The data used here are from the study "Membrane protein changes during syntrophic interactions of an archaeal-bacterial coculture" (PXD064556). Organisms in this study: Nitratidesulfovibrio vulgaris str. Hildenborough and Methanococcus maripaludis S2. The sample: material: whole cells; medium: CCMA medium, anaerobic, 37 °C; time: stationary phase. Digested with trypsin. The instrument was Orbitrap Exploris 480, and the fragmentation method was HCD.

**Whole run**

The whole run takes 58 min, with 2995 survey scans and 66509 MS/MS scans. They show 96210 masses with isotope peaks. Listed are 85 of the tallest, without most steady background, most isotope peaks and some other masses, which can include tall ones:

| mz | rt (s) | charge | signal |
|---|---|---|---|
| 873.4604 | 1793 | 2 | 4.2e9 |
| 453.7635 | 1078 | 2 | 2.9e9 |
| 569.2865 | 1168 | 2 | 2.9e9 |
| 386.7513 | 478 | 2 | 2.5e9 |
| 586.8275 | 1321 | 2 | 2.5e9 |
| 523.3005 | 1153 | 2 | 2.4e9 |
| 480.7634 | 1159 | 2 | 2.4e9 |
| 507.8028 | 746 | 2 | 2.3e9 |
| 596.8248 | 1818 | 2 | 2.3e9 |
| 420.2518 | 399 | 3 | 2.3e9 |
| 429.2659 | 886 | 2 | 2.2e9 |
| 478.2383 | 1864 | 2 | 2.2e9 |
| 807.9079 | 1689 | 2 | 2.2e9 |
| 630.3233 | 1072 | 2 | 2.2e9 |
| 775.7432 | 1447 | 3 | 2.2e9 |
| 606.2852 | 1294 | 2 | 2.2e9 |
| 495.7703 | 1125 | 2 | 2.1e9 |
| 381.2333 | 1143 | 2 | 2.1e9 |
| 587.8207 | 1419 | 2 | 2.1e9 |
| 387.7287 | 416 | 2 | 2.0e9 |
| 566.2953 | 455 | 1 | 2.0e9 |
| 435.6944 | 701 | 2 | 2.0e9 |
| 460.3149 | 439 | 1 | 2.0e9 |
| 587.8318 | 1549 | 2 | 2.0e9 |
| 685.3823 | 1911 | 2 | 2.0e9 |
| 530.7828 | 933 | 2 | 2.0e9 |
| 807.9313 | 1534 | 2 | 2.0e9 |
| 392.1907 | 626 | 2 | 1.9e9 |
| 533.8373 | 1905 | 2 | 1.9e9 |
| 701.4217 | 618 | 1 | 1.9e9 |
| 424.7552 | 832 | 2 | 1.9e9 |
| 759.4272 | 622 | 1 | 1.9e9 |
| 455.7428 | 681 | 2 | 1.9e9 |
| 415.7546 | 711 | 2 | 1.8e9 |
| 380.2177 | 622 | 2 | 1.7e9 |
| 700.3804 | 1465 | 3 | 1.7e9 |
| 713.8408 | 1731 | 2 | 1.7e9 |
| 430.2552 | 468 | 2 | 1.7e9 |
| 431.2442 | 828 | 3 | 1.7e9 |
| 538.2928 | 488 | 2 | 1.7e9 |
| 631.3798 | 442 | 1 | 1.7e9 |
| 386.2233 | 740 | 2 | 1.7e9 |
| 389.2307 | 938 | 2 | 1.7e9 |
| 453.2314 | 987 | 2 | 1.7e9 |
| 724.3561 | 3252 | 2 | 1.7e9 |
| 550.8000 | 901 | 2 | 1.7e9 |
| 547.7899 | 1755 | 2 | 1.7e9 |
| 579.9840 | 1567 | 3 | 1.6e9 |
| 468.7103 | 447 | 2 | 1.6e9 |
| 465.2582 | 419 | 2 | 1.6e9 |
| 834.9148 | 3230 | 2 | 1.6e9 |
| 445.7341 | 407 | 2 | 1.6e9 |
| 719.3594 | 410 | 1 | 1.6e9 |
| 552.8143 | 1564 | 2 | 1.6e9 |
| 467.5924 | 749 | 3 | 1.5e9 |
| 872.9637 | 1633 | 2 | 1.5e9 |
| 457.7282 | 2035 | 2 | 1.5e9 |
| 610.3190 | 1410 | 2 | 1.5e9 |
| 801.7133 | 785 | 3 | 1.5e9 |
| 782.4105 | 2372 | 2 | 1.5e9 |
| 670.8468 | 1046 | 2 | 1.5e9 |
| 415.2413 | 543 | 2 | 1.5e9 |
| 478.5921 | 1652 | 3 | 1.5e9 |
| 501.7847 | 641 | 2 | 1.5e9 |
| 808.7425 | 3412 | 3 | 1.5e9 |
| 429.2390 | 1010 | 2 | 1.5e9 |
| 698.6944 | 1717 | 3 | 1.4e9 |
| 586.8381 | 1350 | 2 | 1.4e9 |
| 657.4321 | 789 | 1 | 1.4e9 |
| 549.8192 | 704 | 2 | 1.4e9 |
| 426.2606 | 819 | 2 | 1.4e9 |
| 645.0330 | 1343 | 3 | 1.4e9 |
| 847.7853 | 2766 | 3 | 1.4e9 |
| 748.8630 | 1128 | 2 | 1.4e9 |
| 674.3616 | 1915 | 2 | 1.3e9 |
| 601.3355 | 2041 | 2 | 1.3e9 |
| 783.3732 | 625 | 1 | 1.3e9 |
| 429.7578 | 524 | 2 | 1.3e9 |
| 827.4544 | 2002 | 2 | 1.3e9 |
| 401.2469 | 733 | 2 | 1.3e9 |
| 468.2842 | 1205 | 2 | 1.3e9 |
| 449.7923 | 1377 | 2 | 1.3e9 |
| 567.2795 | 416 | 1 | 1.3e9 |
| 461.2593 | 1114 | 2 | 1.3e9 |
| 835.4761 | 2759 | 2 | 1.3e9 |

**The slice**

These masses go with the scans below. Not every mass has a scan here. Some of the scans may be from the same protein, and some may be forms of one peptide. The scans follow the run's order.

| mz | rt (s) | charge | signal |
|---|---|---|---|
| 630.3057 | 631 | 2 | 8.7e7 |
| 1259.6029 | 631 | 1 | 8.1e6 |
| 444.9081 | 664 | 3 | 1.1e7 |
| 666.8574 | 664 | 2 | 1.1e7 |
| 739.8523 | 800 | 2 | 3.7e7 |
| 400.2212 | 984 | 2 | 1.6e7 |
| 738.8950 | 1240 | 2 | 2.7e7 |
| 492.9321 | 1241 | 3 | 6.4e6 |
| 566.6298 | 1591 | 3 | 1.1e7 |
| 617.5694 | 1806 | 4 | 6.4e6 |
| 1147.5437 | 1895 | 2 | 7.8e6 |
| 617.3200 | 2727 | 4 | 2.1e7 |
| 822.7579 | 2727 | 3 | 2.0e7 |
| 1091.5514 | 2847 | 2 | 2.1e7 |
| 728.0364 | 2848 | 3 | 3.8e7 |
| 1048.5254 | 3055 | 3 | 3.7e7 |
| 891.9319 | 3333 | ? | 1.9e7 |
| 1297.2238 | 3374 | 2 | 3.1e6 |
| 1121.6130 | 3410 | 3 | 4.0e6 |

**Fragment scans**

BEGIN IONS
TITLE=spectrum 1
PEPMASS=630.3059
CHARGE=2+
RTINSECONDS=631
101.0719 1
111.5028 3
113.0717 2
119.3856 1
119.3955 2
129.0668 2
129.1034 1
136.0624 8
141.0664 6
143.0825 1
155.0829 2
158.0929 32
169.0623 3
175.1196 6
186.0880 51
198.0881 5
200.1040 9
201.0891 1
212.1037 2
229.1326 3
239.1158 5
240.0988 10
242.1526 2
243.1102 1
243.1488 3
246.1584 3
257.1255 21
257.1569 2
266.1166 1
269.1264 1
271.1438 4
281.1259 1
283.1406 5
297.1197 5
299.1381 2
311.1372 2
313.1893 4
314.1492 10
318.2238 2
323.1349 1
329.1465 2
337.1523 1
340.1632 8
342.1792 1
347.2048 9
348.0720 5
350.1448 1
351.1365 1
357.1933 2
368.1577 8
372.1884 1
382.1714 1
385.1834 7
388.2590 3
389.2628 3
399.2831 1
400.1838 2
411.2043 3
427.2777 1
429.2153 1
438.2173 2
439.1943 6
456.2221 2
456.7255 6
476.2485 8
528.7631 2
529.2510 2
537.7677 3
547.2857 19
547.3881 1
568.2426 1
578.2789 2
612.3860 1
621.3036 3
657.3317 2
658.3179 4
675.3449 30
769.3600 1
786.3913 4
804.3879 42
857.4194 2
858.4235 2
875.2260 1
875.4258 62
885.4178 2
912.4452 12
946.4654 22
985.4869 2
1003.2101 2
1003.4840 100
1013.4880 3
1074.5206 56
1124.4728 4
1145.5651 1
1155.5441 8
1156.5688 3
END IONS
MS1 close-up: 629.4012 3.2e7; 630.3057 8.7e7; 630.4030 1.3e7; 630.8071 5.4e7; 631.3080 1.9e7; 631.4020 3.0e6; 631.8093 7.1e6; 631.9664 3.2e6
Identified fragments: 175.1196 = y1 +R, 246.1584 = y2 +A, 347.2048 = y3 +T, 476.2485 = y4 +E, 547.2857 = y5 +A, 675.3449 = y6 +Q, 804.3879 = y7 +E, 875.4258 = y8 +A, 438.2173 = y8++, 946.4654 = y9 +A, 1003.4840 = y10 +G, 1074.5206 = y11 +A, 537.7677 = y11++, 1145.5651 = y12 +A, 186.0880 = b2 +NA, 257.1255 = b3 +A, 314.1492 = b4 +G, 385.1834 = b5 +A, 456.2221 = b6 +A, 657.3317 = y6-H2O, 658.3179 = y6-NH3, 857.4194 = y8-H2O, 429.2153 = y8-H2O++, 528.7631 = y11-H2O++, 529.2510 = y11-NH3++, 169.0623 = b2-NH3, 239.1158 = b3-H2O, 240.0988 = b3-NH3, 297.1197 = b4-NH3, 368.1577 = b5-NH3, 439.1943 = b6-NH3, 568.2426 = b7-NH3, 158.0929 = a2, 229.1326 = a3, 621.3036 = prec-H2O++, 129.0668 = internal AG, 143.0825 = internal AA, 200.1040 = internal QA, 201.0891 = internal AE, 271.1438 = internal AAGA, 311.1372 = internal AEQ-H2O, 329.1465 = internal AEQ, 400.1838 = internal AAEQ, 101.0719 = Q immonium, 858.4235 = y8-H2O iso1
Putative IDs: {"NAAGAAEQAETAR": "99%"}

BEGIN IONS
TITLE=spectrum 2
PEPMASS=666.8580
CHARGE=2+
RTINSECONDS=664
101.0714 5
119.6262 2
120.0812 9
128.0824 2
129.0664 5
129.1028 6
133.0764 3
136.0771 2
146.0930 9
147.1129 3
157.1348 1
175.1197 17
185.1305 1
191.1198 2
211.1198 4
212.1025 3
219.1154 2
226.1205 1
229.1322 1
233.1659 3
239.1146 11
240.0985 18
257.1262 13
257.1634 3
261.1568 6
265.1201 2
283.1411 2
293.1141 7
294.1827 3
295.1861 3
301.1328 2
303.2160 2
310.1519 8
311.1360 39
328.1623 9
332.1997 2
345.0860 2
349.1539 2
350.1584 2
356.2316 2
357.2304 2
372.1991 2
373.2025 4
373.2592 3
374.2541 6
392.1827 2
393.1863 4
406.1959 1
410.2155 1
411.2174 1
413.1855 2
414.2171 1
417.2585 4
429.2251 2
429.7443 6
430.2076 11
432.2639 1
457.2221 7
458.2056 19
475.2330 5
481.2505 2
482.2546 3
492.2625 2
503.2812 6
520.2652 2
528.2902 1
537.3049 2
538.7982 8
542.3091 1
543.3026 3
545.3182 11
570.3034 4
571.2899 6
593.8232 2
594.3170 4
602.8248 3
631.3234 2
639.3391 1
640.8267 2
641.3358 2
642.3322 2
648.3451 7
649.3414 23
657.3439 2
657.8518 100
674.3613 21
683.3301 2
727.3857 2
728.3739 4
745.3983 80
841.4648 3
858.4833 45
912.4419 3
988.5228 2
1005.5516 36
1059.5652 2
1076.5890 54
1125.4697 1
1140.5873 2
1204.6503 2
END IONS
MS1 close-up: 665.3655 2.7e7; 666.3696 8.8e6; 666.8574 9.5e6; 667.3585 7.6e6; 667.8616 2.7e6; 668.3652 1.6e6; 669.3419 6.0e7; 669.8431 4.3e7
Identified fragments: 175.1197 = y1 +R, 303.2160 = y2 +K, 417.2585 = y3 +N, 545.3182 = y4 +Q, 674.3613 = y5 +E, 745.3983 = y6 +A, 373.2025 = y6++, 858.4833 = y7 +I, 429.7443 = y7++, 1005.5516 = y8 +F, 503.2812 = y8++, 1076.5890 = y9 +A, 538.7982 = y9++, 1204.6503 = y10 +Q, 602.8248 = y10++, 257.1262 = b2 +QQ, 328.1623 = b3 +A, 475.2330 = b4 +F, 528.2902 = y4-NH3, 727.3857 = y6-H2O, 728.3739 = y6-NH3, 988.5228 = y8-NH3, 1059.5652 = y9-NH3, 593.8232 = y10-H2O++, 594.3170 = y10-NH3++, 239.1146 = b2-H2O, 240.0985 = b2-NH3, 310.1519 = b3-H2O, 311.1360 = b3-NH3, 457.2221 = b4-H2O, 458.2056 = b4-NH3, 570.3034 = b5-H2O, 571.2899 = b5-NH3, 642.3322 = b6-NH3, 1140.5873 = b10-H2O, 101.0714 = a1, 229.1322 = a2, 657.8518 = prec-H2O++, 157.1348 = internal IA-CO, 185.1305 = internal IA, 191.1198 = internal AF-CO, 219.1154 = internal AF, 332.1997 = internal AFI, 120.0812 = F immonium
Putative IDs: {"QQAFIAEQNKR": "99%"}

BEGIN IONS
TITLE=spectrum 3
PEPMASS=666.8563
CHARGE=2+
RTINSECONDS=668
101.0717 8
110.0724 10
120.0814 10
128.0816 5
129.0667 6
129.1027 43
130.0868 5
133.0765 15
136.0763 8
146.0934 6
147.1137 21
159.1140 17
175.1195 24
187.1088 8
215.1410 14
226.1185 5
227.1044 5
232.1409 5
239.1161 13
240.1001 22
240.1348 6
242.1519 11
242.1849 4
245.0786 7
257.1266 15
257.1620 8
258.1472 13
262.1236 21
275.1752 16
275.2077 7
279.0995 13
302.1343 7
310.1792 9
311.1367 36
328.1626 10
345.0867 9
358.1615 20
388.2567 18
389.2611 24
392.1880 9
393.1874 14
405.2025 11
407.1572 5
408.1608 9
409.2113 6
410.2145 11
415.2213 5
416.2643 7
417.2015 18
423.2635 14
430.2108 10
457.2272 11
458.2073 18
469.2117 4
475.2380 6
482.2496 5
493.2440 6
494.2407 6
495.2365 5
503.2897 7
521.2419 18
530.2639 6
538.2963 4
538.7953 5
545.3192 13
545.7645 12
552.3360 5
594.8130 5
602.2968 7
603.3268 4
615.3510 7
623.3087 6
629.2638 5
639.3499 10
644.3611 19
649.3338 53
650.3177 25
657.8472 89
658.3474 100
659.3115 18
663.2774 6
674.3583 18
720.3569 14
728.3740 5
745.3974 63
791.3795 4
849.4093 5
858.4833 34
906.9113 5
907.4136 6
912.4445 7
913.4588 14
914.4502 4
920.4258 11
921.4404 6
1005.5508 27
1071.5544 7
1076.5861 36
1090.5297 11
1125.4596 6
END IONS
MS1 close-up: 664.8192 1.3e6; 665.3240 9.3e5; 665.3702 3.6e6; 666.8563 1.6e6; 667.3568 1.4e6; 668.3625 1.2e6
The same precursor as scan 2 and at about the same time. Shared peaks include that scan's y1, y4, y5, y6, y7, y8, y9 and y9++.
Identified fragments: 175.1195 = y1 +R, 545.3192 = y4 +QNK, 674.3583 = y5 +E, 745.3974 = y6 +A, 858.4833 = y7 +I, 1005.5508 = y8 +F, 1076.5861 = y9 +A, 538.7953 = y9++, 257.1266 = b2 +QQ, 328.1626 = b3 +A, 475.2380 = b4 +F, 728.3740 = y6-NH3, 239.1161 = b2-H2O, 240.1001 = b2-NH3, 311.1367 = b3-NH3, 457.2272 = b4-H2O, 458.2073 = b4-NH3, 101.0717 = a1, 657.8472 = prec-H2O++, 658.3474 = prec-NH3++, 120.0814 = F immonium
Putative IDs: {"QQAFIAEQNKR": "99%"}

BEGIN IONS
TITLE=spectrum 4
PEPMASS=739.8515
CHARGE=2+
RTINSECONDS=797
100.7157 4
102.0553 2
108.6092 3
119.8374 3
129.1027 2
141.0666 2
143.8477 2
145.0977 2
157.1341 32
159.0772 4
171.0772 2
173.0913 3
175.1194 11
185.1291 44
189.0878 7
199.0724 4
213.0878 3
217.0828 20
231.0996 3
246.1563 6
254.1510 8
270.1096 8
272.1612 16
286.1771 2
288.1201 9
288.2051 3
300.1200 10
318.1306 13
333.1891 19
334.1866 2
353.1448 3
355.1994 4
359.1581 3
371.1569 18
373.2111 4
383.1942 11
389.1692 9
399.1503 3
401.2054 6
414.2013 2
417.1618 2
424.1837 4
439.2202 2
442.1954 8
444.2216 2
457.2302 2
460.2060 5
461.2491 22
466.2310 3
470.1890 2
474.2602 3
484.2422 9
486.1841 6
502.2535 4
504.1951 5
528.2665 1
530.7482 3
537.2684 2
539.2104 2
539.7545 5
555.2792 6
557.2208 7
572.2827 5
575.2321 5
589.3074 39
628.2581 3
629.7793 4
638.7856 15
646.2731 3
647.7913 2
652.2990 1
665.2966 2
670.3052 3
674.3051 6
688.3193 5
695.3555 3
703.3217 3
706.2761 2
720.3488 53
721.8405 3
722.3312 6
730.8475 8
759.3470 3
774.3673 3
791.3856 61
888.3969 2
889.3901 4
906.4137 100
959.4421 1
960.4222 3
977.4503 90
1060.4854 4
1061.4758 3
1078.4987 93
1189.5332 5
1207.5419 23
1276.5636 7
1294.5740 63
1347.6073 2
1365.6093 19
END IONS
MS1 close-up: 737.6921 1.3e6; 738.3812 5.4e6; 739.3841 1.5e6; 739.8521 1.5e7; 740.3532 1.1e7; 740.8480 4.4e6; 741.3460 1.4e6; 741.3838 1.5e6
Identified fragments: 175.1194 = y1 +R, 246.1563 = y2 +A, 333.1891 = y3 +S, 461.2491 = y4 +Q, 589.3074 = y5 +Q, 720.3488 = y6 +M, 791.3856 = y7 +A, 906.4137 = y8 +D, 977.4503 = y9 +A, 1078.4987 = y10 +T, 539.7545 = y10++, 1207.5419 = y11 +E, 1294.5740 = y12 +S, 647.7913 = y12++, 1365.6093 = y13 +A, 185.1291 = b2 +IA, 272.1612 = b3 +S, 401.2054 = b4 +E, 502.2535 = b5 +T, 688.3193 = b7 +AD, 444.2216 = y4-NH3, 572.2827 = y5-NH3, 703.3217 = y6-NH3, 888.3969 = y8-H2O, 889.3901 = y8-NH3, 959.4421 = y9-H2O, 960.4222 = y9-NH3, 1060.4854 = y10-H2O, 1061.4758 = y10-NH3, 530.7482 = y10-H2O++, 1189.5332 = y11-H2O, 1276.5636 = y12-H2O, 638.7856 = y12-H2O++, 1347.6073 = y13-H2O, 674.3051 = y13-H2O++, 254.1510 = b3-H2O, 383.1942 = b4-H2O, 484.2422 = b5-H2O, 555.2792 = b6-H2O, 670.3052 = b7-H2O, 157.1341 = a2, 373.2111 = a4, 474.2602 = a5, 730.8475 = prec-H2O++, 141.0666 = internal AS-H2O, 145.0977 = internal TA-CO, 159.0772 = internal AS, 173.0913 = internal TA, 189.0878 = internal SE-CO, 199.0724 = internal SE-H2O, 213.0878 = internal ET-H2O, 217.0828 = internal SE, 231.0996 = internal ET, 270.1096 = internal ASE-H2O, 288.1201 = internal ASE, 300.1200 = internal SET-H2O, 318.1306 = internal SET, 359.1581 = internal TADA, 389.1692 = internal ASET, 417.1618 = internal ETAD, 102.0553 = E immonium
Putative IDs: {"IASETADAMQQSAR": "99%"}

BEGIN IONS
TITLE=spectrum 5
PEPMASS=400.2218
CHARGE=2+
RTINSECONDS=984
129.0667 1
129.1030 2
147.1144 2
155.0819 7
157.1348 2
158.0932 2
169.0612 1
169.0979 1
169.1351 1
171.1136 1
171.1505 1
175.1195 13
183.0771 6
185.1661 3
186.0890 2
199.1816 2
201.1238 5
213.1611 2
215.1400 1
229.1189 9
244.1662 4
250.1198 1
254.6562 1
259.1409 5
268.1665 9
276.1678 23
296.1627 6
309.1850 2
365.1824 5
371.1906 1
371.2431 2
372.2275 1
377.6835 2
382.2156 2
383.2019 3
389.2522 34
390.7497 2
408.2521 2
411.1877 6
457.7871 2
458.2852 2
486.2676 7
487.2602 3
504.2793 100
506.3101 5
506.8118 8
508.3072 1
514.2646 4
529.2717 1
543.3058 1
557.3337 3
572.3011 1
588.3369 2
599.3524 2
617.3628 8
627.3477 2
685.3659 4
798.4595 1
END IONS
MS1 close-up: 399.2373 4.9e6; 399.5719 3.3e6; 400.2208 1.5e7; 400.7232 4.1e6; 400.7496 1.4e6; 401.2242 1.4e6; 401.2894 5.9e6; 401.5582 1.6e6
Identified fragments: 175.1195 = y1 +R, 389.2522 = y3 +TL, 504.2793 = y4 +D, 617.3628 = y5 +L, 309.1850 = y5++, 183.0771 = b2 +[-17.0265]-QA, 296.1627 = b3 +L, 411.1877 = b4 +D, 158.0932 = y1-NH3, 371.2431 = y3-H2O, 372.2275 = y3-NH3, 486.2676 = y4-H2O, 599.3524 = y5-H2O, 155.0819 = a2, 268.1665 = a3, 201.1238 = internal LD-CO, 215.1400 = internal TL, 229.1189 = internal LD
Putative IDs: {"[-17.0265]-QALDTLR": "65%", "[-17.0265]-QLADTLR": "10%", "something else": "25%"}

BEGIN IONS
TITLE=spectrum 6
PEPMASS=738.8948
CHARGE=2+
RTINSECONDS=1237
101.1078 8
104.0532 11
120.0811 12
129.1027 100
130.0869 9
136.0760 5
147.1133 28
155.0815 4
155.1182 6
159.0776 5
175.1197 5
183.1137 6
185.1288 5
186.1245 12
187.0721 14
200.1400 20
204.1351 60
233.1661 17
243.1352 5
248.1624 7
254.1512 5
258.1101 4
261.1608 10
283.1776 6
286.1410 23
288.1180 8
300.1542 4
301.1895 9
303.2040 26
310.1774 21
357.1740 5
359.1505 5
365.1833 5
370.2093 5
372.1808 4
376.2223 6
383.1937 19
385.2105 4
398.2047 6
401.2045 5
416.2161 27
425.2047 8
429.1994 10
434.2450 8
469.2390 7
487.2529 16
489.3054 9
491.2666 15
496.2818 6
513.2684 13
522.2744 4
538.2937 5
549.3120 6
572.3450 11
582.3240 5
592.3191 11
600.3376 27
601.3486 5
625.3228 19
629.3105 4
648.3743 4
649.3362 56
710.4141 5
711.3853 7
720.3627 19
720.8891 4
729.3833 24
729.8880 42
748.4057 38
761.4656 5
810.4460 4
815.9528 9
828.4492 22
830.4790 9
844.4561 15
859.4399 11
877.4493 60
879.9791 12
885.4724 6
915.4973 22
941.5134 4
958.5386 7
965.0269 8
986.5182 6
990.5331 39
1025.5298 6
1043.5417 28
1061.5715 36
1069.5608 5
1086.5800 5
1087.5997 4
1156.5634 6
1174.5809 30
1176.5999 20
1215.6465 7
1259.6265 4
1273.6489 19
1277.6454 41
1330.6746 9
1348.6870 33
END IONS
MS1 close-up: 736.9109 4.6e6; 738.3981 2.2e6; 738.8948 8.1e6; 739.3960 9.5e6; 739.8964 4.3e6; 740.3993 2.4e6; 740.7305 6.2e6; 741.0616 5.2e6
Identified fragments: 147.1133 = y1 +K, 204.1351 = y2 +G, 303.2040 = y3 +V, 434.2450 = y4 +M, 491.2666 = y5 +G, 592.3191 = y6 +T, 649.3362 = y7 +G, 748.4057 = y8 +V, 877.4493 = y9 +E, 990.5331 = y10 +I, 1061.5715 = y11 +A, 1176.5999 = y12 +D, 1277.6454 = y13 +T, 1348.6870 = y14 +A, 200.1400 = b2 +KA, 301.1895 = b3 +T, 416.2161 = b4 +D, 487.2529 = b5 +A, 600.3376 = b6 +I, 729.3833 = b7 +E, 828.4492 = b8 +V, 885.4724 = b9 +G, 986.5182 = b10 +T, 1043.5417 = b11 +G, 522.2744 = b11++, 1174.5809 = b12 +M, 1273.6489 = b13 +V, 1330.6746 = b14 +G, 129.1027 = y1-H2O, 130.0869 = y1-NH3, 186.1245 = y2-H2O, 859.4399 = y9-H2O, 1259.6265 = y13-H2O, 183.1137 = b2-NH3, 283.1776 = b3-H2O, 398.2047 = b4-H2O, 469.2390 = b5-H2O, 582.3240 = b6-H2O, 810.4460 = b8-H2O, 1025.5298 = b11-H2O, 513.2684 = b11-H2O++, 1156.5634 = b12-H2O, 101.1078 = a1, 572.3450 = a6, 729.8880 = prec-H2O++, 159.0776 = internal GT, 185.1288 = internal AI, 243.1352 = internal IE, 288.1180 = internal ATD, 300.1542 = internal DAI, 401.2045 = internal TDAI, 429.1994 = internal DAIE, 104.0532 = M immonium
Putative IDs: {"KATDAIEVGTGMVGK": "99%"}
Probably co-isolated: GEVVAAGPGKTADDGKLVAMTVK, charge 3, m/z 738.74; its peaks: 187.0721 = b2, 286.1410 = b3, 385.2105 = b4, 549.3120 = y5, 648.3743 = y6, 761.4656 = y7

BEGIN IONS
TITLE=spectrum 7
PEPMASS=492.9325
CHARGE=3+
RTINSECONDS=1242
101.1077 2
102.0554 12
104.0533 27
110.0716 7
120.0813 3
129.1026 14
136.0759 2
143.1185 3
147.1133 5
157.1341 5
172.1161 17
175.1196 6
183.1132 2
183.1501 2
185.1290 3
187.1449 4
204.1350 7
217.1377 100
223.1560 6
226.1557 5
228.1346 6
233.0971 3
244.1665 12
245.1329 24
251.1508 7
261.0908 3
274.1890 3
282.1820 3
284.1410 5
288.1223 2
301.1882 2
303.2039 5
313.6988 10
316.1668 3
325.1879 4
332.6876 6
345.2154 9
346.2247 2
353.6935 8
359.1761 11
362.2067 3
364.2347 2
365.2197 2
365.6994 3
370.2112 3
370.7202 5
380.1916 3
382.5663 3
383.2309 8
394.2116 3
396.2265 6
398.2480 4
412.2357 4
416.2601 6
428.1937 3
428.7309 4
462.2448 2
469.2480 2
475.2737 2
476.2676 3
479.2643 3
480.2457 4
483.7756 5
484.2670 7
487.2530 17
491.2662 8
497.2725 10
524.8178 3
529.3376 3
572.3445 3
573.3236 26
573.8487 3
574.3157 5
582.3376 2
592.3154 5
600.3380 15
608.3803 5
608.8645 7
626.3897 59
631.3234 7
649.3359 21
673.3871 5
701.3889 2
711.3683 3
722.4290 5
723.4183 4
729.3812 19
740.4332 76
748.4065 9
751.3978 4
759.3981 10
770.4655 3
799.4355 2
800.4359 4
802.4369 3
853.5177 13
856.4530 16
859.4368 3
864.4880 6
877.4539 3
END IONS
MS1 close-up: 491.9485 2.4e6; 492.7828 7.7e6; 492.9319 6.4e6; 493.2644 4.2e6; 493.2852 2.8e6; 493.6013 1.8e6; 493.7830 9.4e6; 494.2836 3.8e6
The same neutral mass as scan 6, at another charge and at about the same time. The peaks in common include scan 6's y1, y2, y3, y5, y6, y7, y8 and y9.
Identified fragments: 147.1133 = y1 +K, 204.1350 = y2 +G, 303.2039 = y3 +V, 491.2662 = y5 +GM, 592.3154 = y6 +T, 649.3359 = y7 +G, 748.4065 = y8 +V, 877.4539 = y9 +E, 301.1882 = b3 +KAT, 487.2530 = b5 +DA, 600.3380 = b6 +I, 729.3812 = b7 +E, 129.1026 = y1-H2O, 631.3234 = y7-H2O, 316.1668 = y7-H2O++, 365.6994 = y8-H2O++, 859.4368 = y9-H2O, 183.1132 = b2-NH3, 711.3683 = b7-H2O, 101.1077 = a1, 572.3445 = a6, 701.3889 = a7, 102.0554 = E immonium, 104.0533 = M immonium
Putative IDs: {"KATDAIEVGTGMVGK": "99%"}
Probably co-isolated: MINPIATPK, charge 2, m/z 492.78; its peaks: 244.1665 = y2, 245.1329 = b2, 345.2154 = y3, 359.1761 = b3, 529.3376 = y5, 626.3897 = y6, 740.4332 = y7, 853.5177 = y8

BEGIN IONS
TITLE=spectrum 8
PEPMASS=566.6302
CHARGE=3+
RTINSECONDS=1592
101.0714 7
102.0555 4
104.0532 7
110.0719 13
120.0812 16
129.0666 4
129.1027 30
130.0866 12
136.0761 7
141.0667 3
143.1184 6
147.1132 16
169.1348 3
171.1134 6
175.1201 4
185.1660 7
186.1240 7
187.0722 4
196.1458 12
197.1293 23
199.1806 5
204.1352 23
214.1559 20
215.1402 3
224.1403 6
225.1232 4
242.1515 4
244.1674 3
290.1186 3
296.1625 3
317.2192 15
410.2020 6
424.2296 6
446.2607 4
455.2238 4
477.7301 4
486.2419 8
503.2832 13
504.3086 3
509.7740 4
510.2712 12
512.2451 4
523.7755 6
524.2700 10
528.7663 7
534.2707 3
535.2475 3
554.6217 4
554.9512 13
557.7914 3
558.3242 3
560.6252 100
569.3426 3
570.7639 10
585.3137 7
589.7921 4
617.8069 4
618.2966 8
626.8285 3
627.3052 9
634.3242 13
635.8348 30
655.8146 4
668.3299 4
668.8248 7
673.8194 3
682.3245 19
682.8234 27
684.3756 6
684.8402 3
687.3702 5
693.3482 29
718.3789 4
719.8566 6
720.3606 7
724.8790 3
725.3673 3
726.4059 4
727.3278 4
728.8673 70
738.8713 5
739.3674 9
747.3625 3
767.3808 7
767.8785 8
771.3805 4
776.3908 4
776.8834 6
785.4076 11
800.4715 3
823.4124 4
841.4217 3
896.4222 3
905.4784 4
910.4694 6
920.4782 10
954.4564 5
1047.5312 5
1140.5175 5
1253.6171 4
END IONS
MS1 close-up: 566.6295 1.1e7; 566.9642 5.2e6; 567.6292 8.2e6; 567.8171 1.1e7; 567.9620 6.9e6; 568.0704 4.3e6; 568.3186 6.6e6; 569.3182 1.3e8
Identified fragments: 147.1132 = y1 +K, 204.1352 = y2 +G, 317.2192 = y3 +L, 446.2607 = y4 +E, 503.2832 = y5 +G, 634.3242 = y6 +M, 771.3805 = y7 +H, 528.7663 = y9++ +RE, 585.3137 = y10++ +L, 635.8348 = y11++ +T, 693.3482 = y12++ +D, 728.8673 = y13++ +A, 785.4076 = y14++ +L, 242.1515 = b2 +QL, 776.3908 = b14++, 129.1027 = y1-H2O, 130.0866 = y1-NH3, 186.1240 = y2-H2O, 626.8285 = y11-H2O++, 684.8402 = y12-NH3++, 719.8566 = y13-H2O++, 224.1403 = b2-H2O, 225.1232 = b2-NH3, 296.1625 = b3-NH3, 410.2020 = b4-H2O, 910.4694 = b8-NH3, 1047.5312 = b9-NH3, 523.7755 = b9-H2O++, 524.2700 = b9-NH3++, 589.7921 = b10-NH3++, 617.8069 = b11-H2O++, 618.2966 = b11-NH3++, 682.3245 = b12-H2O++, 682.8234 = b12-NH3++, 738.8713 = b13-H2O++, 739.3674 = b13-NH3++, 767.3808 = b14-H2O++, 767.8785 = b14-NH3++, 101.0714 = a1, 214.1559 = a2, 560.6252 = prec-H2O+++, 143.1184 = internal LG-CO, 171.1134 = internal LG, 187.0722 = internal AD, 197.1293 = internal TL-H2O, 215.1402 = internal TL, 102.0555 = E immonium, 104.0532 = M immonium, 110.0719 = H immonium, 720.3606 = y13-H2O++ iso1
Putative IDs: {"QLADTLREHMGELGK": "99%"}

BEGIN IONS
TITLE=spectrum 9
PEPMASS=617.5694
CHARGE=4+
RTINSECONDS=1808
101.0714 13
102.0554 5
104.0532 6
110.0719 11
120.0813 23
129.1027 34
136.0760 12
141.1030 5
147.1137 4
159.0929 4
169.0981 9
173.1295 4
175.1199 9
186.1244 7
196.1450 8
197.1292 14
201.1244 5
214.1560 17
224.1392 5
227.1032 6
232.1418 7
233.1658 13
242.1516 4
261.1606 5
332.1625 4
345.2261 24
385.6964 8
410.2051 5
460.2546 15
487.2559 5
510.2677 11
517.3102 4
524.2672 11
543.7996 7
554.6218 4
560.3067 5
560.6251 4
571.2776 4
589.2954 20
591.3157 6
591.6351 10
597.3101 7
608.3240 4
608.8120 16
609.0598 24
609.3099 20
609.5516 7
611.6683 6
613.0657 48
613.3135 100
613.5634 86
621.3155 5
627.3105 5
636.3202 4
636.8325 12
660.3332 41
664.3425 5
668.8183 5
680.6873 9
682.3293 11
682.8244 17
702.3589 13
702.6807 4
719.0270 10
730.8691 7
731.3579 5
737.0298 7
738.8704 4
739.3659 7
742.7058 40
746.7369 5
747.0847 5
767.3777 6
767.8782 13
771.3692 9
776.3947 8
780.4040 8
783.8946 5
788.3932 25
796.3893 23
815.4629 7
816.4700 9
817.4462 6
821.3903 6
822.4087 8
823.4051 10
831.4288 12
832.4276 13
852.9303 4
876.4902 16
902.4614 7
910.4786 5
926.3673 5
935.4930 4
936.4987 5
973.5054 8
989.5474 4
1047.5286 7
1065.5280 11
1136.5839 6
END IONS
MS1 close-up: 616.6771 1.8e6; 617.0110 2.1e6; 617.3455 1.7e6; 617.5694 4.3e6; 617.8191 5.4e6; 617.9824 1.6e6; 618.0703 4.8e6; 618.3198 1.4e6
Compared with scan 8, this peptide measures about 769.38 Da heavier. Shared peaks include that scan's b2 and b14++. Shifted by that mass: scan 8's y2 to 973.5054 (y9 here).
Identified fragments: 175.1199 = y1 +R, 232.1418 = y2 +G, 345.2261 = y3 +I, 460.2546 = y4 +D, 589.2954 = y5 +E, 660.3332 = y6 +A, 788.3932 = y7 +Q, 973.5054 = y9 +GK, 487.2559 = y9++, 543.7996 = y10++ +L, 608.3240 = y11++ +E, 636.8325 = y12++ +G, 702.3589 = y13++ +M, 609.3099 = y16+++ +REH, 680.6873 = y18+++ +TL, 719.0270 = y19+++ +D, 742.7058 = y20+++ +A, 780.4040 = y21+++ +L, 242.1516 = b2 +QL, 776.3947 = b14++, 560.6251 = b15+++ +K, 571.2776 = y5-H2O, 771.3692 = y7-NH3, 385.6964 = y7-H2O++, 224.1392 = b2-H2O, 410.2051 = b4-H2O, 910.4786 = b8-NH3, 1047.5286 = b9-NH3, 524.2672 = b9-NH3++, 682.3293 = b12-H2O++, 682.8244 = b12-NH3++, 738.8704 = b13-H2O++, 739.3659 = b13-NH3++, 767.3777 = b14-H2O++, 767.8782 = b14-NH3++, 831.4288 = b15-H2O++, 101.0714 = a1, 214.1560 = a2, 613.0657 = prec-H2O++++, 613.3135 = prec-NH3++++, 186.1244 = internal GK, 102.0554 = E immonium, 104.0532 = M immonium, 110.0719 = H immonium, 613.5634 = prec-NH3++++ iso1
Putative IDs: {"QLADTLREHMGELGKQAEDIGR": "99%"}

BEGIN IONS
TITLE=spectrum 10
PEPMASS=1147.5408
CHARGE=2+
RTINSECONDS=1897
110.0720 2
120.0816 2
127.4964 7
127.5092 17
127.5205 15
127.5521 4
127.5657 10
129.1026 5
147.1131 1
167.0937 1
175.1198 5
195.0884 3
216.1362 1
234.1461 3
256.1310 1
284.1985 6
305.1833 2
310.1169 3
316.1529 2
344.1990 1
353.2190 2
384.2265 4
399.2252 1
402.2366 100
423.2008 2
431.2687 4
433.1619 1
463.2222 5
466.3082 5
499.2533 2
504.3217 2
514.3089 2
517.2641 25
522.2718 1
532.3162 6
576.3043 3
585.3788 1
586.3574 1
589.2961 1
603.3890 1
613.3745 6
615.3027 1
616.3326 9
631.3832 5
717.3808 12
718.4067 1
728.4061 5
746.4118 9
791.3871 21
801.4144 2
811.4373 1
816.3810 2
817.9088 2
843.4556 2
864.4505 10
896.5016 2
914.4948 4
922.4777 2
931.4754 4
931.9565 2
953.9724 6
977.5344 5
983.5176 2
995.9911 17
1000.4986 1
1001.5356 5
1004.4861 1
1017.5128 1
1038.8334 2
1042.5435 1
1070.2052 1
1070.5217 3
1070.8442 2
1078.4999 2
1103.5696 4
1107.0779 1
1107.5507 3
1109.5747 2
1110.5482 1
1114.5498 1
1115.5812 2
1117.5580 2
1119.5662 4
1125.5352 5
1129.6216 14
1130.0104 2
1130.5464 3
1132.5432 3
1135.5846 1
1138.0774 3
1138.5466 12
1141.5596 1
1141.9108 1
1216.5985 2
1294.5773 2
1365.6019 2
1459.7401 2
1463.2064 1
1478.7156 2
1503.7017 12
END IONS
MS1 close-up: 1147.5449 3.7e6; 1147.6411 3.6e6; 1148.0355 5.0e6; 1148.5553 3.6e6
Compared with scan 4, this peptide measures about 815.38 Da heavier. Shared peaks include that scan's y1, y5, y7, y10, y12 and y13. Moved by the same mass: scan 4's b2 to 1000.4986 (b9 here), b4 to 1216.5985 (b11 here), b7 to 1503.7017 (b14 here).
Identified fragments: 175.1198 = y1 +R, 589.2961 = y5, 791.3871 = y7 +AM, 1078.4999 = y10 +TAD, 1294.5773 = y12 +SE, 1365.6019 = y13 +A, 1478.7156 = y14 +I, 817.9088 = y15++ +R, 931.4754 = y17++ +IN, 995.9911 = y18++ +E, 433.1619 = b4, 816.3810 = b7 +INR, 1000.4986 = b9 +IA, 1216.5985 = b11 +SE, 1503.7017 = b14 +TAD, 922.4777 = y17-H2O++, 1070.5217 = b10-NH3, 1138.5466 = prec-H2O++
Putative IDs: {"STDEINRIASETADAMQQSAR": "99%"}

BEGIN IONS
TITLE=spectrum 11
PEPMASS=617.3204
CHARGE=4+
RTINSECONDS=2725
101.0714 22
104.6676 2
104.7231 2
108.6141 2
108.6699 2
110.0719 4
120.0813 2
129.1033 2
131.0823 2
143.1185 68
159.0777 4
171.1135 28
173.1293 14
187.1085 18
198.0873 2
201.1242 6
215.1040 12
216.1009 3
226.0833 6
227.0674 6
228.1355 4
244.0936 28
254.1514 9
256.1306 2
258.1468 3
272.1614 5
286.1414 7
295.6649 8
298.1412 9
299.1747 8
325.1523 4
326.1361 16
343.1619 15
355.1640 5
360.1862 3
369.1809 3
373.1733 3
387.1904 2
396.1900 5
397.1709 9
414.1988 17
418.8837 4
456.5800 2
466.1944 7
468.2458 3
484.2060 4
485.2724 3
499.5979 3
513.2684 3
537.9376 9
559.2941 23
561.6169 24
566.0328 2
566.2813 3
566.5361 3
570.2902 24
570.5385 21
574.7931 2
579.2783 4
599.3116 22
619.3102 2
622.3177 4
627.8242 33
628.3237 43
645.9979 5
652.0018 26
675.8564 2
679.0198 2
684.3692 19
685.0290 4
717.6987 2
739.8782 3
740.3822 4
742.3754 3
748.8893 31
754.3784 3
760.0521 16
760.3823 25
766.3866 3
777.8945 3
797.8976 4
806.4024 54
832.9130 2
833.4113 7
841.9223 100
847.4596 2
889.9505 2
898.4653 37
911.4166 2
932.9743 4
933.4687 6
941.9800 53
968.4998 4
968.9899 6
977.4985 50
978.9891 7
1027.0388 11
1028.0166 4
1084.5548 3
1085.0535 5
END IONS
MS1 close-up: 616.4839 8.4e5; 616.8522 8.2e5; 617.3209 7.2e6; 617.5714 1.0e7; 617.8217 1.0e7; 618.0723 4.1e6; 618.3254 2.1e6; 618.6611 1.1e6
Identified fragments: 295.6649 = y4++, 360.1862 = y5++ +E, 559.2941 = y9++, 627.8242 = y10++ +H, 418.8837 = y10+++, 684.3692 = y11++ +L, 456.5800 = y11+++, 748.8893 = y12++ +E, 499.5979 = y12+++, 806.4024 = y13++ +D, 537.9376 = y13+++, 841.9223 = y14++ +A, 561.6169 = y14+++, 898.4653 = y15++ +L, 599.3116 = y15+++, 941.9800 = y16++ +S, 628.3237 = y16+++, 977.4985 = y17++ +A, 652.0018 = y17+++, 1027.0388 = y18++ +V, 685.0290 = y18+++, 1084.5548 = y19++ +D, 574.7931 = y20++++ +Q, 171.1135 = b2 +AV, 299.1747 = b3 +Q, 414.1988 = b4 +D, 513.2684 = b5 +V, 619.3102 = y10-NH3++, 675.8564 = y11-NH3++, 739.8782 = y12-H2O++, 740.3822 = y12-NH3++, 797.8976 = y13-NH3++, 832.9130 = y14-H2O++, 833.4113 = y14-NH3++, 889.9505 = y15-NH3++, 932.9743 = y16-H2O++, 933.4687 = y16-NH3++, 968.4998 = y17-H2O++, 968.9899 = y17-NH3++, 396.1900 = b4-H2O, 397.1709 = b4-NH3, 143.1185 = a2, 485.2724 = a5, 131.0823 = internal AS-CO, 159.0777 = internal AS, 173.1293 = internal SL-CO, 187.1085 = internal DV-CO, 201.1242 = internal SL, 215.1040 = internal DV, 216.1009 = internal QD-CO, 228.1355 = internal VQ, 244.0936 = internal QD, 254.1514 = internal ASL-H2O, 258.1468 = internal VAS, 272.1614 = internal ASL, 286.1414 = internal DVA, 343.1619 = internal VQD, 373.1733 = internal DVAS, 387.1904 = internal SLAD, 101.0714 = Q immonium, 110.0719 = H immonium, 1085.0535 = y19++ iso1
Putative IDs: {"AVQDVASLADELHGVIEEMRRQ": "99%"}

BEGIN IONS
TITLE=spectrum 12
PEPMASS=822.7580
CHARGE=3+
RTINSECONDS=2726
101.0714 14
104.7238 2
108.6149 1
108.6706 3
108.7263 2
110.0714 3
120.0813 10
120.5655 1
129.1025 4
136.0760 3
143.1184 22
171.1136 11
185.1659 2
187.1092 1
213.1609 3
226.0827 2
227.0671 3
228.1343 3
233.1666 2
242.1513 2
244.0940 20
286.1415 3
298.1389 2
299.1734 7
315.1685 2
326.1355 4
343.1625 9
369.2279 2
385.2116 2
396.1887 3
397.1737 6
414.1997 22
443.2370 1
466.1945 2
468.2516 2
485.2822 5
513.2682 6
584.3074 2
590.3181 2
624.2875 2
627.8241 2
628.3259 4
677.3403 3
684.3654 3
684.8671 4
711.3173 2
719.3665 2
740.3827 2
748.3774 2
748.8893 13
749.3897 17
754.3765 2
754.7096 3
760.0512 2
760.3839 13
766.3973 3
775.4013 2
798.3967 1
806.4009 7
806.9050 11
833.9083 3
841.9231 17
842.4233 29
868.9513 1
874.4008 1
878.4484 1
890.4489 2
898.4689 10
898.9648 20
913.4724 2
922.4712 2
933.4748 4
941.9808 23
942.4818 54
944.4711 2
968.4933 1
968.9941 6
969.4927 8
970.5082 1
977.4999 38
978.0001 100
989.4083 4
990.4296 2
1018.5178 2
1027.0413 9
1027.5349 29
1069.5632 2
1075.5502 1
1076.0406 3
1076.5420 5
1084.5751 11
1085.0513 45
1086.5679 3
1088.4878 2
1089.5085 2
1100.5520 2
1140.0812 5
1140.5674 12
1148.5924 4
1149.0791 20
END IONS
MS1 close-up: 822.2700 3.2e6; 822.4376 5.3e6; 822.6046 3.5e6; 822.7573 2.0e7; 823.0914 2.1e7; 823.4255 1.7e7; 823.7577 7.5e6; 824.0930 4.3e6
Same neutral mass as scan 11, in a different charge state and at about the same time. Shared peaks include scan 11's y11++, y12++, y13++, y14++, y15++, y16++, y17++ and y18++.
Identified fragments: 590.3181 = y4, 719.3665 = y5 +E, 627.8241 = y10++, 684.3654 = y11++ +L, 748.8893 = y12++ +E, 806.4009 = y13++ +D, 841.9231 = y14++ +A, 898.4689 = y15++ +L, 941.9808 = y16++ +S, 977.4999 = y17++ +A, 1027.0413 = y18++ +V, 1148.5924 = y20++ +QD, 171.1136 = b2 +AV, 299.1734 = b3 +Q, 414.1997 = b4 +D, 513.2682 = b5 +V, 584.3074 = b6 +A, 944.4711 = y7-NH3, 1100.5520 = y9-NH3, 740.3827 = y12-NH3++, 933.4748 = y16-NH3++, 968.4933 = y17-H2O++, 968.9941 = y17-NH3++, 1018.5178 = y18-NH3++, 1075.5502 = y19-H2O++, 1076.0406 = y19-NH3++, 396.1887 = b4-H2O, 397.1737 = b4-NH3, 143.1184 = a2, 286.1415 = internal DVA, 343.1625 = internal VQD, 101.0714 = Q immonium, 110.0714 = H immonium, 684.8671 = y11++ iso1, 749.3897 = y12++ iso1, 806.9050 = y13++ iso1, 842.4233 = y14++ iso1, 898.9648 = y15++ iso1, 969.4927 = y17-NH3++ iso1, 1076.5420 = y19-NH3++ iso1
Putative IDs: {"AVQDVASLADELHGVIEEMRRQ": "99%"}

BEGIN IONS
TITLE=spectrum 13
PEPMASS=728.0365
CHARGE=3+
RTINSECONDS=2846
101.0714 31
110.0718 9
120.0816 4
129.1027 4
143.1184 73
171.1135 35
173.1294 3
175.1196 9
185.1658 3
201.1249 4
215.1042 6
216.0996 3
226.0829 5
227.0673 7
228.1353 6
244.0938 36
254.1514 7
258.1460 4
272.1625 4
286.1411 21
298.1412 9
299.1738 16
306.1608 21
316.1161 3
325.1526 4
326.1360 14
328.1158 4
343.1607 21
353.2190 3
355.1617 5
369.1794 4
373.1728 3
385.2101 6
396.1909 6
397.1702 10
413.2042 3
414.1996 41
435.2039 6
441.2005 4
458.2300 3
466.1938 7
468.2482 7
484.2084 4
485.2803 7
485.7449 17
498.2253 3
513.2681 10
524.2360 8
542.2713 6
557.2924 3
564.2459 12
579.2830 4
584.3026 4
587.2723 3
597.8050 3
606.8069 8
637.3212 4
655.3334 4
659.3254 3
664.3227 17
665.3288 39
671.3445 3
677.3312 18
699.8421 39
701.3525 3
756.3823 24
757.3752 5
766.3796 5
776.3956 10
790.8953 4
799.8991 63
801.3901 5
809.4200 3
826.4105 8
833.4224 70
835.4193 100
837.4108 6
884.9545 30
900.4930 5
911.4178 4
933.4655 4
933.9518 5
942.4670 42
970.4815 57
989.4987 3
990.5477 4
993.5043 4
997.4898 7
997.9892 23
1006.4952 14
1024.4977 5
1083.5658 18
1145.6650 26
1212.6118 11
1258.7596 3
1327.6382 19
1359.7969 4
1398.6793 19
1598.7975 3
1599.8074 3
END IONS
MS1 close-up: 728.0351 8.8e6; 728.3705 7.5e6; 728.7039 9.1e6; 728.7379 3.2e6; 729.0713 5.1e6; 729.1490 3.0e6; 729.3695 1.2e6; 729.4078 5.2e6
Against scan 12, this peptide measures about 284.16 Da lighter. The peaks in common include that scan's b2, b3, b4, b5 and b6. Moved by the same mass, divided by the ion's charge: that scan's y4 to 306.1608 (y2 here), y5 to 435.2039 (y3 here), y10++ to 485.7449 (y8++ here), y12++ to 606.8069 (y10++ here), y13++ to 664.3227 (y11++ here).
Identified fragments: 175.1196 = y1 +R, 306.1608 = y2 +M, 435.2039 = y3 +E, 564.2459 = y4 +E, 677.3312 = y5 +I, 776.3956 = y6 +V, 833.4224 = y7 +G, 485.7449 = y8++ +H, 1083.5658 = y9 +L, 606.8069 = y10++ +E, 1327.6382 = y11 +D, 664.3227 = y11++, 1398.6793 = y12 +A, 699.8421 = y12++, 756.3823 = y13++ +L, 1598.7975 = y14 +S, 799.8991 = y14++, 835.4193 = y15++ +A, 884.9545 = y16++ +V, 942.4670 = y17++ +D, 1006.4952 = y18++ +Q, 171.1135 = b2 +AV, 299.1738 = b3 +Q, 414.1996 = b4 +D, 513.2681 = b5 +V, 584.3026 = b6 +A, 671.3445 = b7 +S, 970.4815 = b10 +LAD, 1212.6118 = b12 +EL, 659.3254 = y5-H2O, 597.8050 = y10-H2O++, 790.8953 = y14-H2O++, 826.4105 = y15-H2O++, 933.4655 = y17-H2O++, 933.9518 = y17-NH3++, 997.4898 = y18-H2O++, 997.9892 = y18-NH3++, 396.1909 = b4-H2O, 397.1702 = b4-NH3, 143.1184 = a2, 173.1294 = internal SL-CO, 201.1249 = internal SL, 215.1042 = internal DV, 216.0996 = internal QD-CO, 228.1353 = internal VQ, 244.0938 = internal QD, 254.1514 = internal ASL-H2O, 258.1460 = internal VAS, 272.1625 = internal ASL, 316.1161 = internal ADE, 343.1607 = internal VQD, 373.1728 = internal DVAS, 101.0714 = Q immonium, 110.0718 = H immonium, 1599.8074 = y14 iso1
Putative IDs: {"AVQDVASLADELHGVIEEMR": "99%"}
Probably co-isolated: GDLVPDDITIPMVLETLKSK, charge 3, m/z 728.74; its peaks: 286.1411 = b3, 385.2101 = b4, 1145.6650 = y10, 1359.7969 = y12

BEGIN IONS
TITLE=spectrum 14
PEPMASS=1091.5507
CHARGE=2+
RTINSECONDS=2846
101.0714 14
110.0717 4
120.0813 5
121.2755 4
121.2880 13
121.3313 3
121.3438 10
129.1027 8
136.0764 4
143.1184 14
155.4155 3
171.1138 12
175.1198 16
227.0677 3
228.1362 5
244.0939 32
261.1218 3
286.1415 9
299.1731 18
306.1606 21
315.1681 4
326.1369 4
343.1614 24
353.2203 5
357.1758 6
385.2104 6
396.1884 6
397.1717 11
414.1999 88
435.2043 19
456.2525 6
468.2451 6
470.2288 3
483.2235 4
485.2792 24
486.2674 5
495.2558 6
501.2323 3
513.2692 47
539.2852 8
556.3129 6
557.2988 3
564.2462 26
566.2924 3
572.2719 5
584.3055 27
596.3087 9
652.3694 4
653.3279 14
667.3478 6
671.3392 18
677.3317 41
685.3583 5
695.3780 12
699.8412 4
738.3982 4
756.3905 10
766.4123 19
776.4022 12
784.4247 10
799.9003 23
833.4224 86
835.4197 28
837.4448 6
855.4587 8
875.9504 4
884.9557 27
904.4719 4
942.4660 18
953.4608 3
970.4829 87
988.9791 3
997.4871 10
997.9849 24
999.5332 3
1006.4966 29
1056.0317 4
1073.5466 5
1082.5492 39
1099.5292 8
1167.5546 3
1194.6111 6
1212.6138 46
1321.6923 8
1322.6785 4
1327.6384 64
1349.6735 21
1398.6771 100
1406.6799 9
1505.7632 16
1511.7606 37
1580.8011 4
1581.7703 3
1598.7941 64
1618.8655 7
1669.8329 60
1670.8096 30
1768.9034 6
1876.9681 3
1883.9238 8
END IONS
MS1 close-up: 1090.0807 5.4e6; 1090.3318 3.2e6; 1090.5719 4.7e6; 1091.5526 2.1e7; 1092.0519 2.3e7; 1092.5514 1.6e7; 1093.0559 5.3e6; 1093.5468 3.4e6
Same neutral mass as scan 13, at another charge and at about the same time. Shared peaks include scan 13's y12++, y13++, y14, y14++, y15++, y16++, y17++ and y18++.
Identified fragments: 175.1198 = y1 +R, 306.1606 = y2 +M, 435.2043 = y3 +E, 564.2462 = y4 +E, 677.3317 = y5 +I, 776.4022 = y6 +V, 833.4224 = y7 +G, 1327.6384 = y11, 1398.6771 = y12 +A, 699.8412 = y12++, 1511.7606 = y13 +L, 756.3905 = y13++, 1598.7941 = y14 +S, 799.9003 = y14++, 1669.8329 = y15 +A, 835.4197 = y15++, 1768.9034 = y16 +V, 884.9557 = y16++, 1883.9238 = y17 +D, 942.4660 = y17++, 1006.4966 = y18++ +Q, 1056.0317 = y19++ +V, 171.1138 = b2 +AV, 299.1731 = b3 +Q, 414.1999 = b4 +D, 513.2692 = b5 +V, 584.3055 = b6 +A, 671.3392 = b7 +S, 784.4247 = b8 +L, 855.4587 = b9 +A, 970.4829 = b10 +D, 1099.5292 = b11 +E, 1212.6138 = b12 +L, 1349.6735 = b13 +H, 1505.7632 = b15 +GV, 1618.8655 = b16 +I, 1581.7703 = y14-NH3, 875.9504 = y16-H2O++, 997.4871 = y18-H2O++, 997.9849 = y18-NH3++, 396.1884 = b4-H2O, 397.1717 = b4-NH3, 495.2558 = b5-H2O, 566.2924 = b6-H2O, 653.3279 = b7-H2O, 766.4123 = b8-H2O, 837.4448 = b9-H2O, 953.4608 = b10-NH3, 1194.6111 = b12-H2O, 143.1184 = a2, 556.3129 = a6, 1082.5492 = prec-H2O++, 228.1362 = internal VQ, 244.0939 = internal QD, 286.1415 = internal DVA, 343.1614 = internal VQD, 101.0714 = Q immonium, 110.0717 = H immonium
Putative IDs: {"AVQDVASLADELHGVIEEMR": "99%"}

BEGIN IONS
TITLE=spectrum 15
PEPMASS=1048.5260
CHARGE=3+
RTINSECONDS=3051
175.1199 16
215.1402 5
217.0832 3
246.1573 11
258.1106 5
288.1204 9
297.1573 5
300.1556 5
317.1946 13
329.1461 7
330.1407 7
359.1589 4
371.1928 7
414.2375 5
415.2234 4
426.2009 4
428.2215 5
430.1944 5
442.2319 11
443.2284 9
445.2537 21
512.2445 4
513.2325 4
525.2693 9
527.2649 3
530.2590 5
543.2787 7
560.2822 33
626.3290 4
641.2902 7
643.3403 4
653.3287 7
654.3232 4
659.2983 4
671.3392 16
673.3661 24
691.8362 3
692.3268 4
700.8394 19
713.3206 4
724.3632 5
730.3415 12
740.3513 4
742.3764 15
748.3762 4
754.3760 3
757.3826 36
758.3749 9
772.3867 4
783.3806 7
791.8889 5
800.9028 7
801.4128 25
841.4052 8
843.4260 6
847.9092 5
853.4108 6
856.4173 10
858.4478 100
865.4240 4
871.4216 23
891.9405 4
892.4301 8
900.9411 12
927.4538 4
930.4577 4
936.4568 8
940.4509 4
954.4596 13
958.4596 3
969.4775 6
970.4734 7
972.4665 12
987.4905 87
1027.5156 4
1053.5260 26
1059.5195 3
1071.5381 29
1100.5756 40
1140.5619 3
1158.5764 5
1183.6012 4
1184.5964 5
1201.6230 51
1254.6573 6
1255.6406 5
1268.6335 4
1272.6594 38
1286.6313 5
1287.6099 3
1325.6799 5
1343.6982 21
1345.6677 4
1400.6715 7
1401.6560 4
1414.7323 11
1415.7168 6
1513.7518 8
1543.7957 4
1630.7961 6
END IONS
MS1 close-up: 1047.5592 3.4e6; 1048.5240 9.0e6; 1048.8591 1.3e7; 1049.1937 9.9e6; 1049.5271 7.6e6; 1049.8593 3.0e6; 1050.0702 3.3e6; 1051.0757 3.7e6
Identified fragments: 175.1199 = y1 +R, 246.1573 = y2 +A, 317.1946 = y3 +A, 445.2537 = y4 +Q, 560.2822 = y5 +D, 673.3661 = y6 +I, 858.4478 = y8 +GQ, 987.4905 = y9 +E, 1100.5756 = y10 +L, 1201.6230 = y11 +T, 1272.6594 = y12 +A, 1343.6982 = y13 +A, 1414.7323 = y14 +A, 772.3867 = y15++ +E, 300.1556 = b3 +IGE, 371.1928 = b4 +A, 442.2319 = b5 +A, 543.2787 = b6 +T, 671.3392 = b7 +Q, 742.3764 = b8 +A, 871.4216 = b9 +E, 972.4665 = b10 +T, 1071.5381 = b11 +V, 1158.5764 = b12 +S, 1286.6313 = b13 +Q, 1400.6715 = b14 +N, 1513.7518 = b15 +L, 969.4775 = y9-H2O, 1184.5964 = y11-NH3, 1254.6573 = y12-H2O, 1255.6406 = y12-NH3, 1325.6799 = y13-H2O, 525.2693 = b6-H2O, 653.3287 = b7-H2O, 724.3632 = b8-H2O, 853.4108 = b9-H2O, 954.4596 = b10-H2O, 1053.5260 = b11-H2O, 1140.5619 = b12-H2O, 414.2375 = a5, 643.3403 = a7, 843.4260 = a9, 215.1402 = internal TL, 217.0832 = internal SE, 258.1106 = internal GEA, 288.1204 = internal SEA, 329.1461 = internal QAE, 330.1407 = internal SQN, 359.1589 = internal SEAA, 415.2234 = internal ATLE, 430.1944 = internal TQAE, 443.2284 = internal SQNL, 970.4734 = y9-H2O iso1
Putative IDs: {"IGEAATQAETVSQNLSEAAATLEGQIDQAAR": "99%"}

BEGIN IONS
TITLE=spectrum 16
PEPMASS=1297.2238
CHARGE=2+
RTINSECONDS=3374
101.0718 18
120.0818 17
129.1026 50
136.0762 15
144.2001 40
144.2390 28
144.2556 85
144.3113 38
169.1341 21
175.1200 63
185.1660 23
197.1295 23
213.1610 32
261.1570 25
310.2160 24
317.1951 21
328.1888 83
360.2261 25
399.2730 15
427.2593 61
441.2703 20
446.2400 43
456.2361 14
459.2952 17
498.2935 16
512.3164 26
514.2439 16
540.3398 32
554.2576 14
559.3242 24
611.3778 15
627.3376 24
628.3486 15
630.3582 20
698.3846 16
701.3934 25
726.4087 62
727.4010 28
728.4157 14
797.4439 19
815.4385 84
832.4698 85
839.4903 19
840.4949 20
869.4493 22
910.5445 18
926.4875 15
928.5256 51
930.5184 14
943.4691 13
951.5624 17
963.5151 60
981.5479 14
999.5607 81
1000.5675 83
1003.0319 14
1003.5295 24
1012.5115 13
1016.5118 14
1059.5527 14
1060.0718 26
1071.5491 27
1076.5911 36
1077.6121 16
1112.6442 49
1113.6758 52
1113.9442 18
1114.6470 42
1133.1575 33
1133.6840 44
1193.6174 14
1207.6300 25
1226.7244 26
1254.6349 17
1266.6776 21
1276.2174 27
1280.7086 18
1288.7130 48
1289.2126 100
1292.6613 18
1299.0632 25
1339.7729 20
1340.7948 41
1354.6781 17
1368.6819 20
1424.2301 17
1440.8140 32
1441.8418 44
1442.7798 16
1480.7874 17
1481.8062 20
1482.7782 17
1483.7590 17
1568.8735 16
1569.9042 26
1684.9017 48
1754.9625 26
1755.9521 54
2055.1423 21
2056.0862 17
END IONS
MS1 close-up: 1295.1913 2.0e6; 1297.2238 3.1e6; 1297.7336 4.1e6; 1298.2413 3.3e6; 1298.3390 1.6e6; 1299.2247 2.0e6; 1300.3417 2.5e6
Identified fragments: 175.1200 = y1 +R, 317.1951 = y3 +AA, 446.2400 = y4 +E, 559.3242 = y5 +I, 630.3582 = y6 +A, 701.3934 = y7 +A, 815.4385 = y8 +N, 928.5256 = y9 +L, 999.5607 = y10 +A, 1112.6442 = y11 +L, 1339.7729 = y13 +NL, 1440.8140 = y14 +T, 1568.8735 = y15 +Q, 1754.9625 = y17 +AD, 213.1610 = b2 +VL, 328.1888 = b3 +D, 427.2593 = b4 +V, 540.3398 = b5 +I, 611.3778 = b6 +A, 726.4087 = b7 +D, 839.4903 = b8 +I, 1368.6819 = b13, 1481.8062 = b14 +L, 981.5479 = y10-H2O, 869.4493 = y17-NH3++, 185.1660 = a2, 1288.7130 = prec-NH3++, 441.2703 = internal LDVI, 101.0718 = Q immonium, 840.4949 = b8 iso1, 1000.5675 = y10 iso1, 1289.2126 = prec-NH3++ iso1, 1755.9521 = y17 iso1
Putative IDs: {"VLDVIADIADQTNLLALNAAIEAAR": "99%"}

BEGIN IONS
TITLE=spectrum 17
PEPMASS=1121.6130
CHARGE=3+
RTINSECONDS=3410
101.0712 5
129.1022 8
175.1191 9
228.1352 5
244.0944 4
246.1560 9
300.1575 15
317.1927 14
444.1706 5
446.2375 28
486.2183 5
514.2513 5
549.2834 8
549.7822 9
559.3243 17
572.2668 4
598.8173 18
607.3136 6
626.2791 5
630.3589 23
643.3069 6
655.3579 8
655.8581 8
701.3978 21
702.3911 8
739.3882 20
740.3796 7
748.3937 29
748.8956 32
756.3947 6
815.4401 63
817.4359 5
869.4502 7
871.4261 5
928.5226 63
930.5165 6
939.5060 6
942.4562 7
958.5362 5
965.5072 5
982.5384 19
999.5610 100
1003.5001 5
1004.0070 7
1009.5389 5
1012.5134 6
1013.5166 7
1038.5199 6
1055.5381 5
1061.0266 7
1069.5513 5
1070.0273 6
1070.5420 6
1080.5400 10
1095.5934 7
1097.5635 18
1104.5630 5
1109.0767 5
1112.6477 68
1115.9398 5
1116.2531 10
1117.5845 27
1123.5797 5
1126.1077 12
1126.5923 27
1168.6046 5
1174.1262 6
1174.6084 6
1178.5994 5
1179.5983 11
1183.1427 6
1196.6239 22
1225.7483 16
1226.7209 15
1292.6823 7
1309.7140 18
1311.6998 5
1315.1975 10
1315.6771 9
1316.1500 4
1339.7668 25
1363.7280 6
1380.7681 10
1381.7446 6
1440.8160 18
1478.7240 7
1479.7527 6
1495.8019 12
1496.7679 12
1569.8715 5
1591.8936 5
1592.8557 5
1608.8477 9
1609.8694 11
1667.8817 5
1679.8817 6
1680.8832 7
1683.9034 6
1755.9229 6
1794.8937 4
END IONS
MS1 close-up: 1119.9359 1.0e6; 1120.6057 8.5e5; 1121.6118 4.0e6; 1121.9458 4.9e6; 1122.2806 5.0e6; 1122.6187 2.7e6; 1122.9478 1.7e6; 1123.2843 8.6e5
Against scan 16, this peptide measures about 769.38 Da heavier. Shared peaks include that scan's y6, y7, y8, y9, y10, y11, y13 and y14. Moved by the same mass: scan 16's b2 to 982.5384 (b9 here), b3 to 1097.5635 (b10 here), b4 to 1196.6239 (b11 here), b5 to 1309.7140 (b12 here), b6 to 1380.7681 (b13 here).
Identified fragments: 175.1191 = y1 +R, 246.1560 = y2 +A, 317.1927 = y3 +A, 446.2375 = y4 +E, 559.3243 = y5 +I, 630.3589 = y6 +A, 701.3978 = y7 +A, 815.4401 = y8 +N, 928.5226 = y9 +L, 999.5610 = y10 +A, 1112.6477 = y11 +L, 1225.7483 = y12 +L, 1339.7668 = y13 +N, 1440.8160 = y14 +T, 1683.9034 = y16 +DQ, 444.1706 = b4, 869.4502 = b8, 982.5384 = b9 +L, 1097.5635 = b10 +D, 549.2834 = b10++, 1196.6239 = b11 +V, 598.8173 = b11++, 1309.7140 = b12 +I, 655.3579 = b12++, 1380.7681 = b13 +A, 1495.8019 = b14 +D, 748.3937 = b14++, 1608.8477 = b15 +I, 1679.8817 = b16 +A, 1794.8937 = b17 +D, 1012.5134 = b19++ +QT, 1069.5513 = b20++ +N, 965.5072 = b9-NH3, 1080.5400 = b10-NH3, 1178.5994 = b11-H2O, 1179.5983 = b11-NH3, 1292.6823 = b12-NH3, 1363.7280 = b13-NH3, 1478.7240 = b14-NH3, 739.3882 = b14-H2O++, 1003.5001 = b19-H2O++, 1004.0070 = b19-NH3++, 1061.0266 = b20-NH3++, 1117.5845 = b21-NH3++, 1174.1262 = b22-NH3++, 101.0712 = a1, 1115.9398 = prec-NH3+++, 228.1352 = internal NL, 244.0944 = internal DQ, 300.1575 = internal IAD, 549.7822 = b10++ iso1, 655.8581 = b12++ iso1, 748.8956 = b14++ iso1, 1680.8832 = b16 iso1
Putative IDs: {"QAEDIGRVLDVIADIADQTNLLALNAAIEAAR": "99%"}

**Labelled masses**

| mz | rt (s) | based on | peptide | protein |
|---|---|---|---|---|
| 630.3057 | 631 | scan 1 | NAAGAAEQAETAR | Methyl-accepting chemotaxis protein (Q72AX1) |
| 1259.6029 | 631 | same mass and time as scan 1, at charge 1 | NAAGAAEQAETAR | Methyl-accepting chemotaxis protein (Q72AX1) |
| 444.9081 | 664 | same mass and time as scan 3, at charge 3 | QQAFIAEQNKR | Methyl-accepting chemotaxis protein (Q72AX1) |
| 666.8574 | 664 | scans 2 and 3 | QQAFIAEQNKR | Methyl-accepting chemotaxis protein (Q72AX1) |
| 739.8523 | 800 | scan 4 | IASETADAMQQSAR | Methyl-accepting chemotaxis protein (Q72AX1) |
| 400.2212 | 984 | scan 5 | [-17.0265]-QALDTLR (uncertain) | - |
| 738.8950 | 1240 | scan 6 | KATDAIEVGTGMVGK | Methyl-accepting chemotaxis protein (Q72AX1) |
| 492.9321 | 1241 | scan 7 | KATDAIEVGTGMVGK | Methyl-accepting chemotaxis protein (Q72AX1) |
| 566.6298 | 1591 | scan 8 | QLADTLREHMGELGK | Methyl-accepting chemotaxis protein (Q72AX1) |
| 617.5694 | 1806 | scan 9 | QLADTLREHMGELGKQAEDIGR | Methyl-accepting chemotaxis protein (Q72AX1) |
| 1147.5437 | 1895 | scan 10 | STDEINRIASETADAMQQSAR | Methyl-accepting chemotaxis protein (Q72AX1) |
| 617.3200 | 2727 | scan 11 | AVQDVASLADELHGVIEEMRRQ | Methyl-accepting chemotaxis protein (Q72AX1) |
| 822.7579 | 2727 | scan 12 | AVQDVASLADELHGVIEEMRRQ | Methyl-accepting chemotaxis protein (Q72AX1) |
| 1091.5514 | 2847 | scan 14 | AVQDVASLADELHGVIEEMR | Methyl-accepting chemotaxis protein (Q72AX1) |
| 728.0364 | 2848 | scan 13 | AVQDVASLADELHGVIEEMR | Methyl-accepting chemotaxis protein (Q72AX1) |
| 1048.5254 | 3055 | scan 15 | IGEAATQAETVSQNLSEAAATLEGQIDQAAR | Methyl-accepting chemotaxis protein (Q72AX1) |
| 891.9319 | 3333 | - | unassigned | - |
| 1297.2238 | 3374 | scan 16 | VLDVIADIADQTNLLALNAAIEAAR | Methyl-accepting chemotaxis protein (Q72AX1) |
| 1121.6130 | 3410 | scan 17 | QAEDIGRVLDVIADIADQTNLLALNAAIEAAR | Methyl-accepting chemotaxis protein (Q72AX1) |

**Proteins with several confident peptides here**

- Scans 1, 2, 3, 4, 6, 7, 8, 9, 10, 11, 12, 13, 14, 15, 16 and 17: 12 peptides of Methyl-accepting chemotaxis protein (DVU_1869, Q72AX1, Nitratidesulfovibrio vulgaris). These scans cover residues 477-518, 547-559, 581-627, 676-690 and 729-771 of its 771 residues.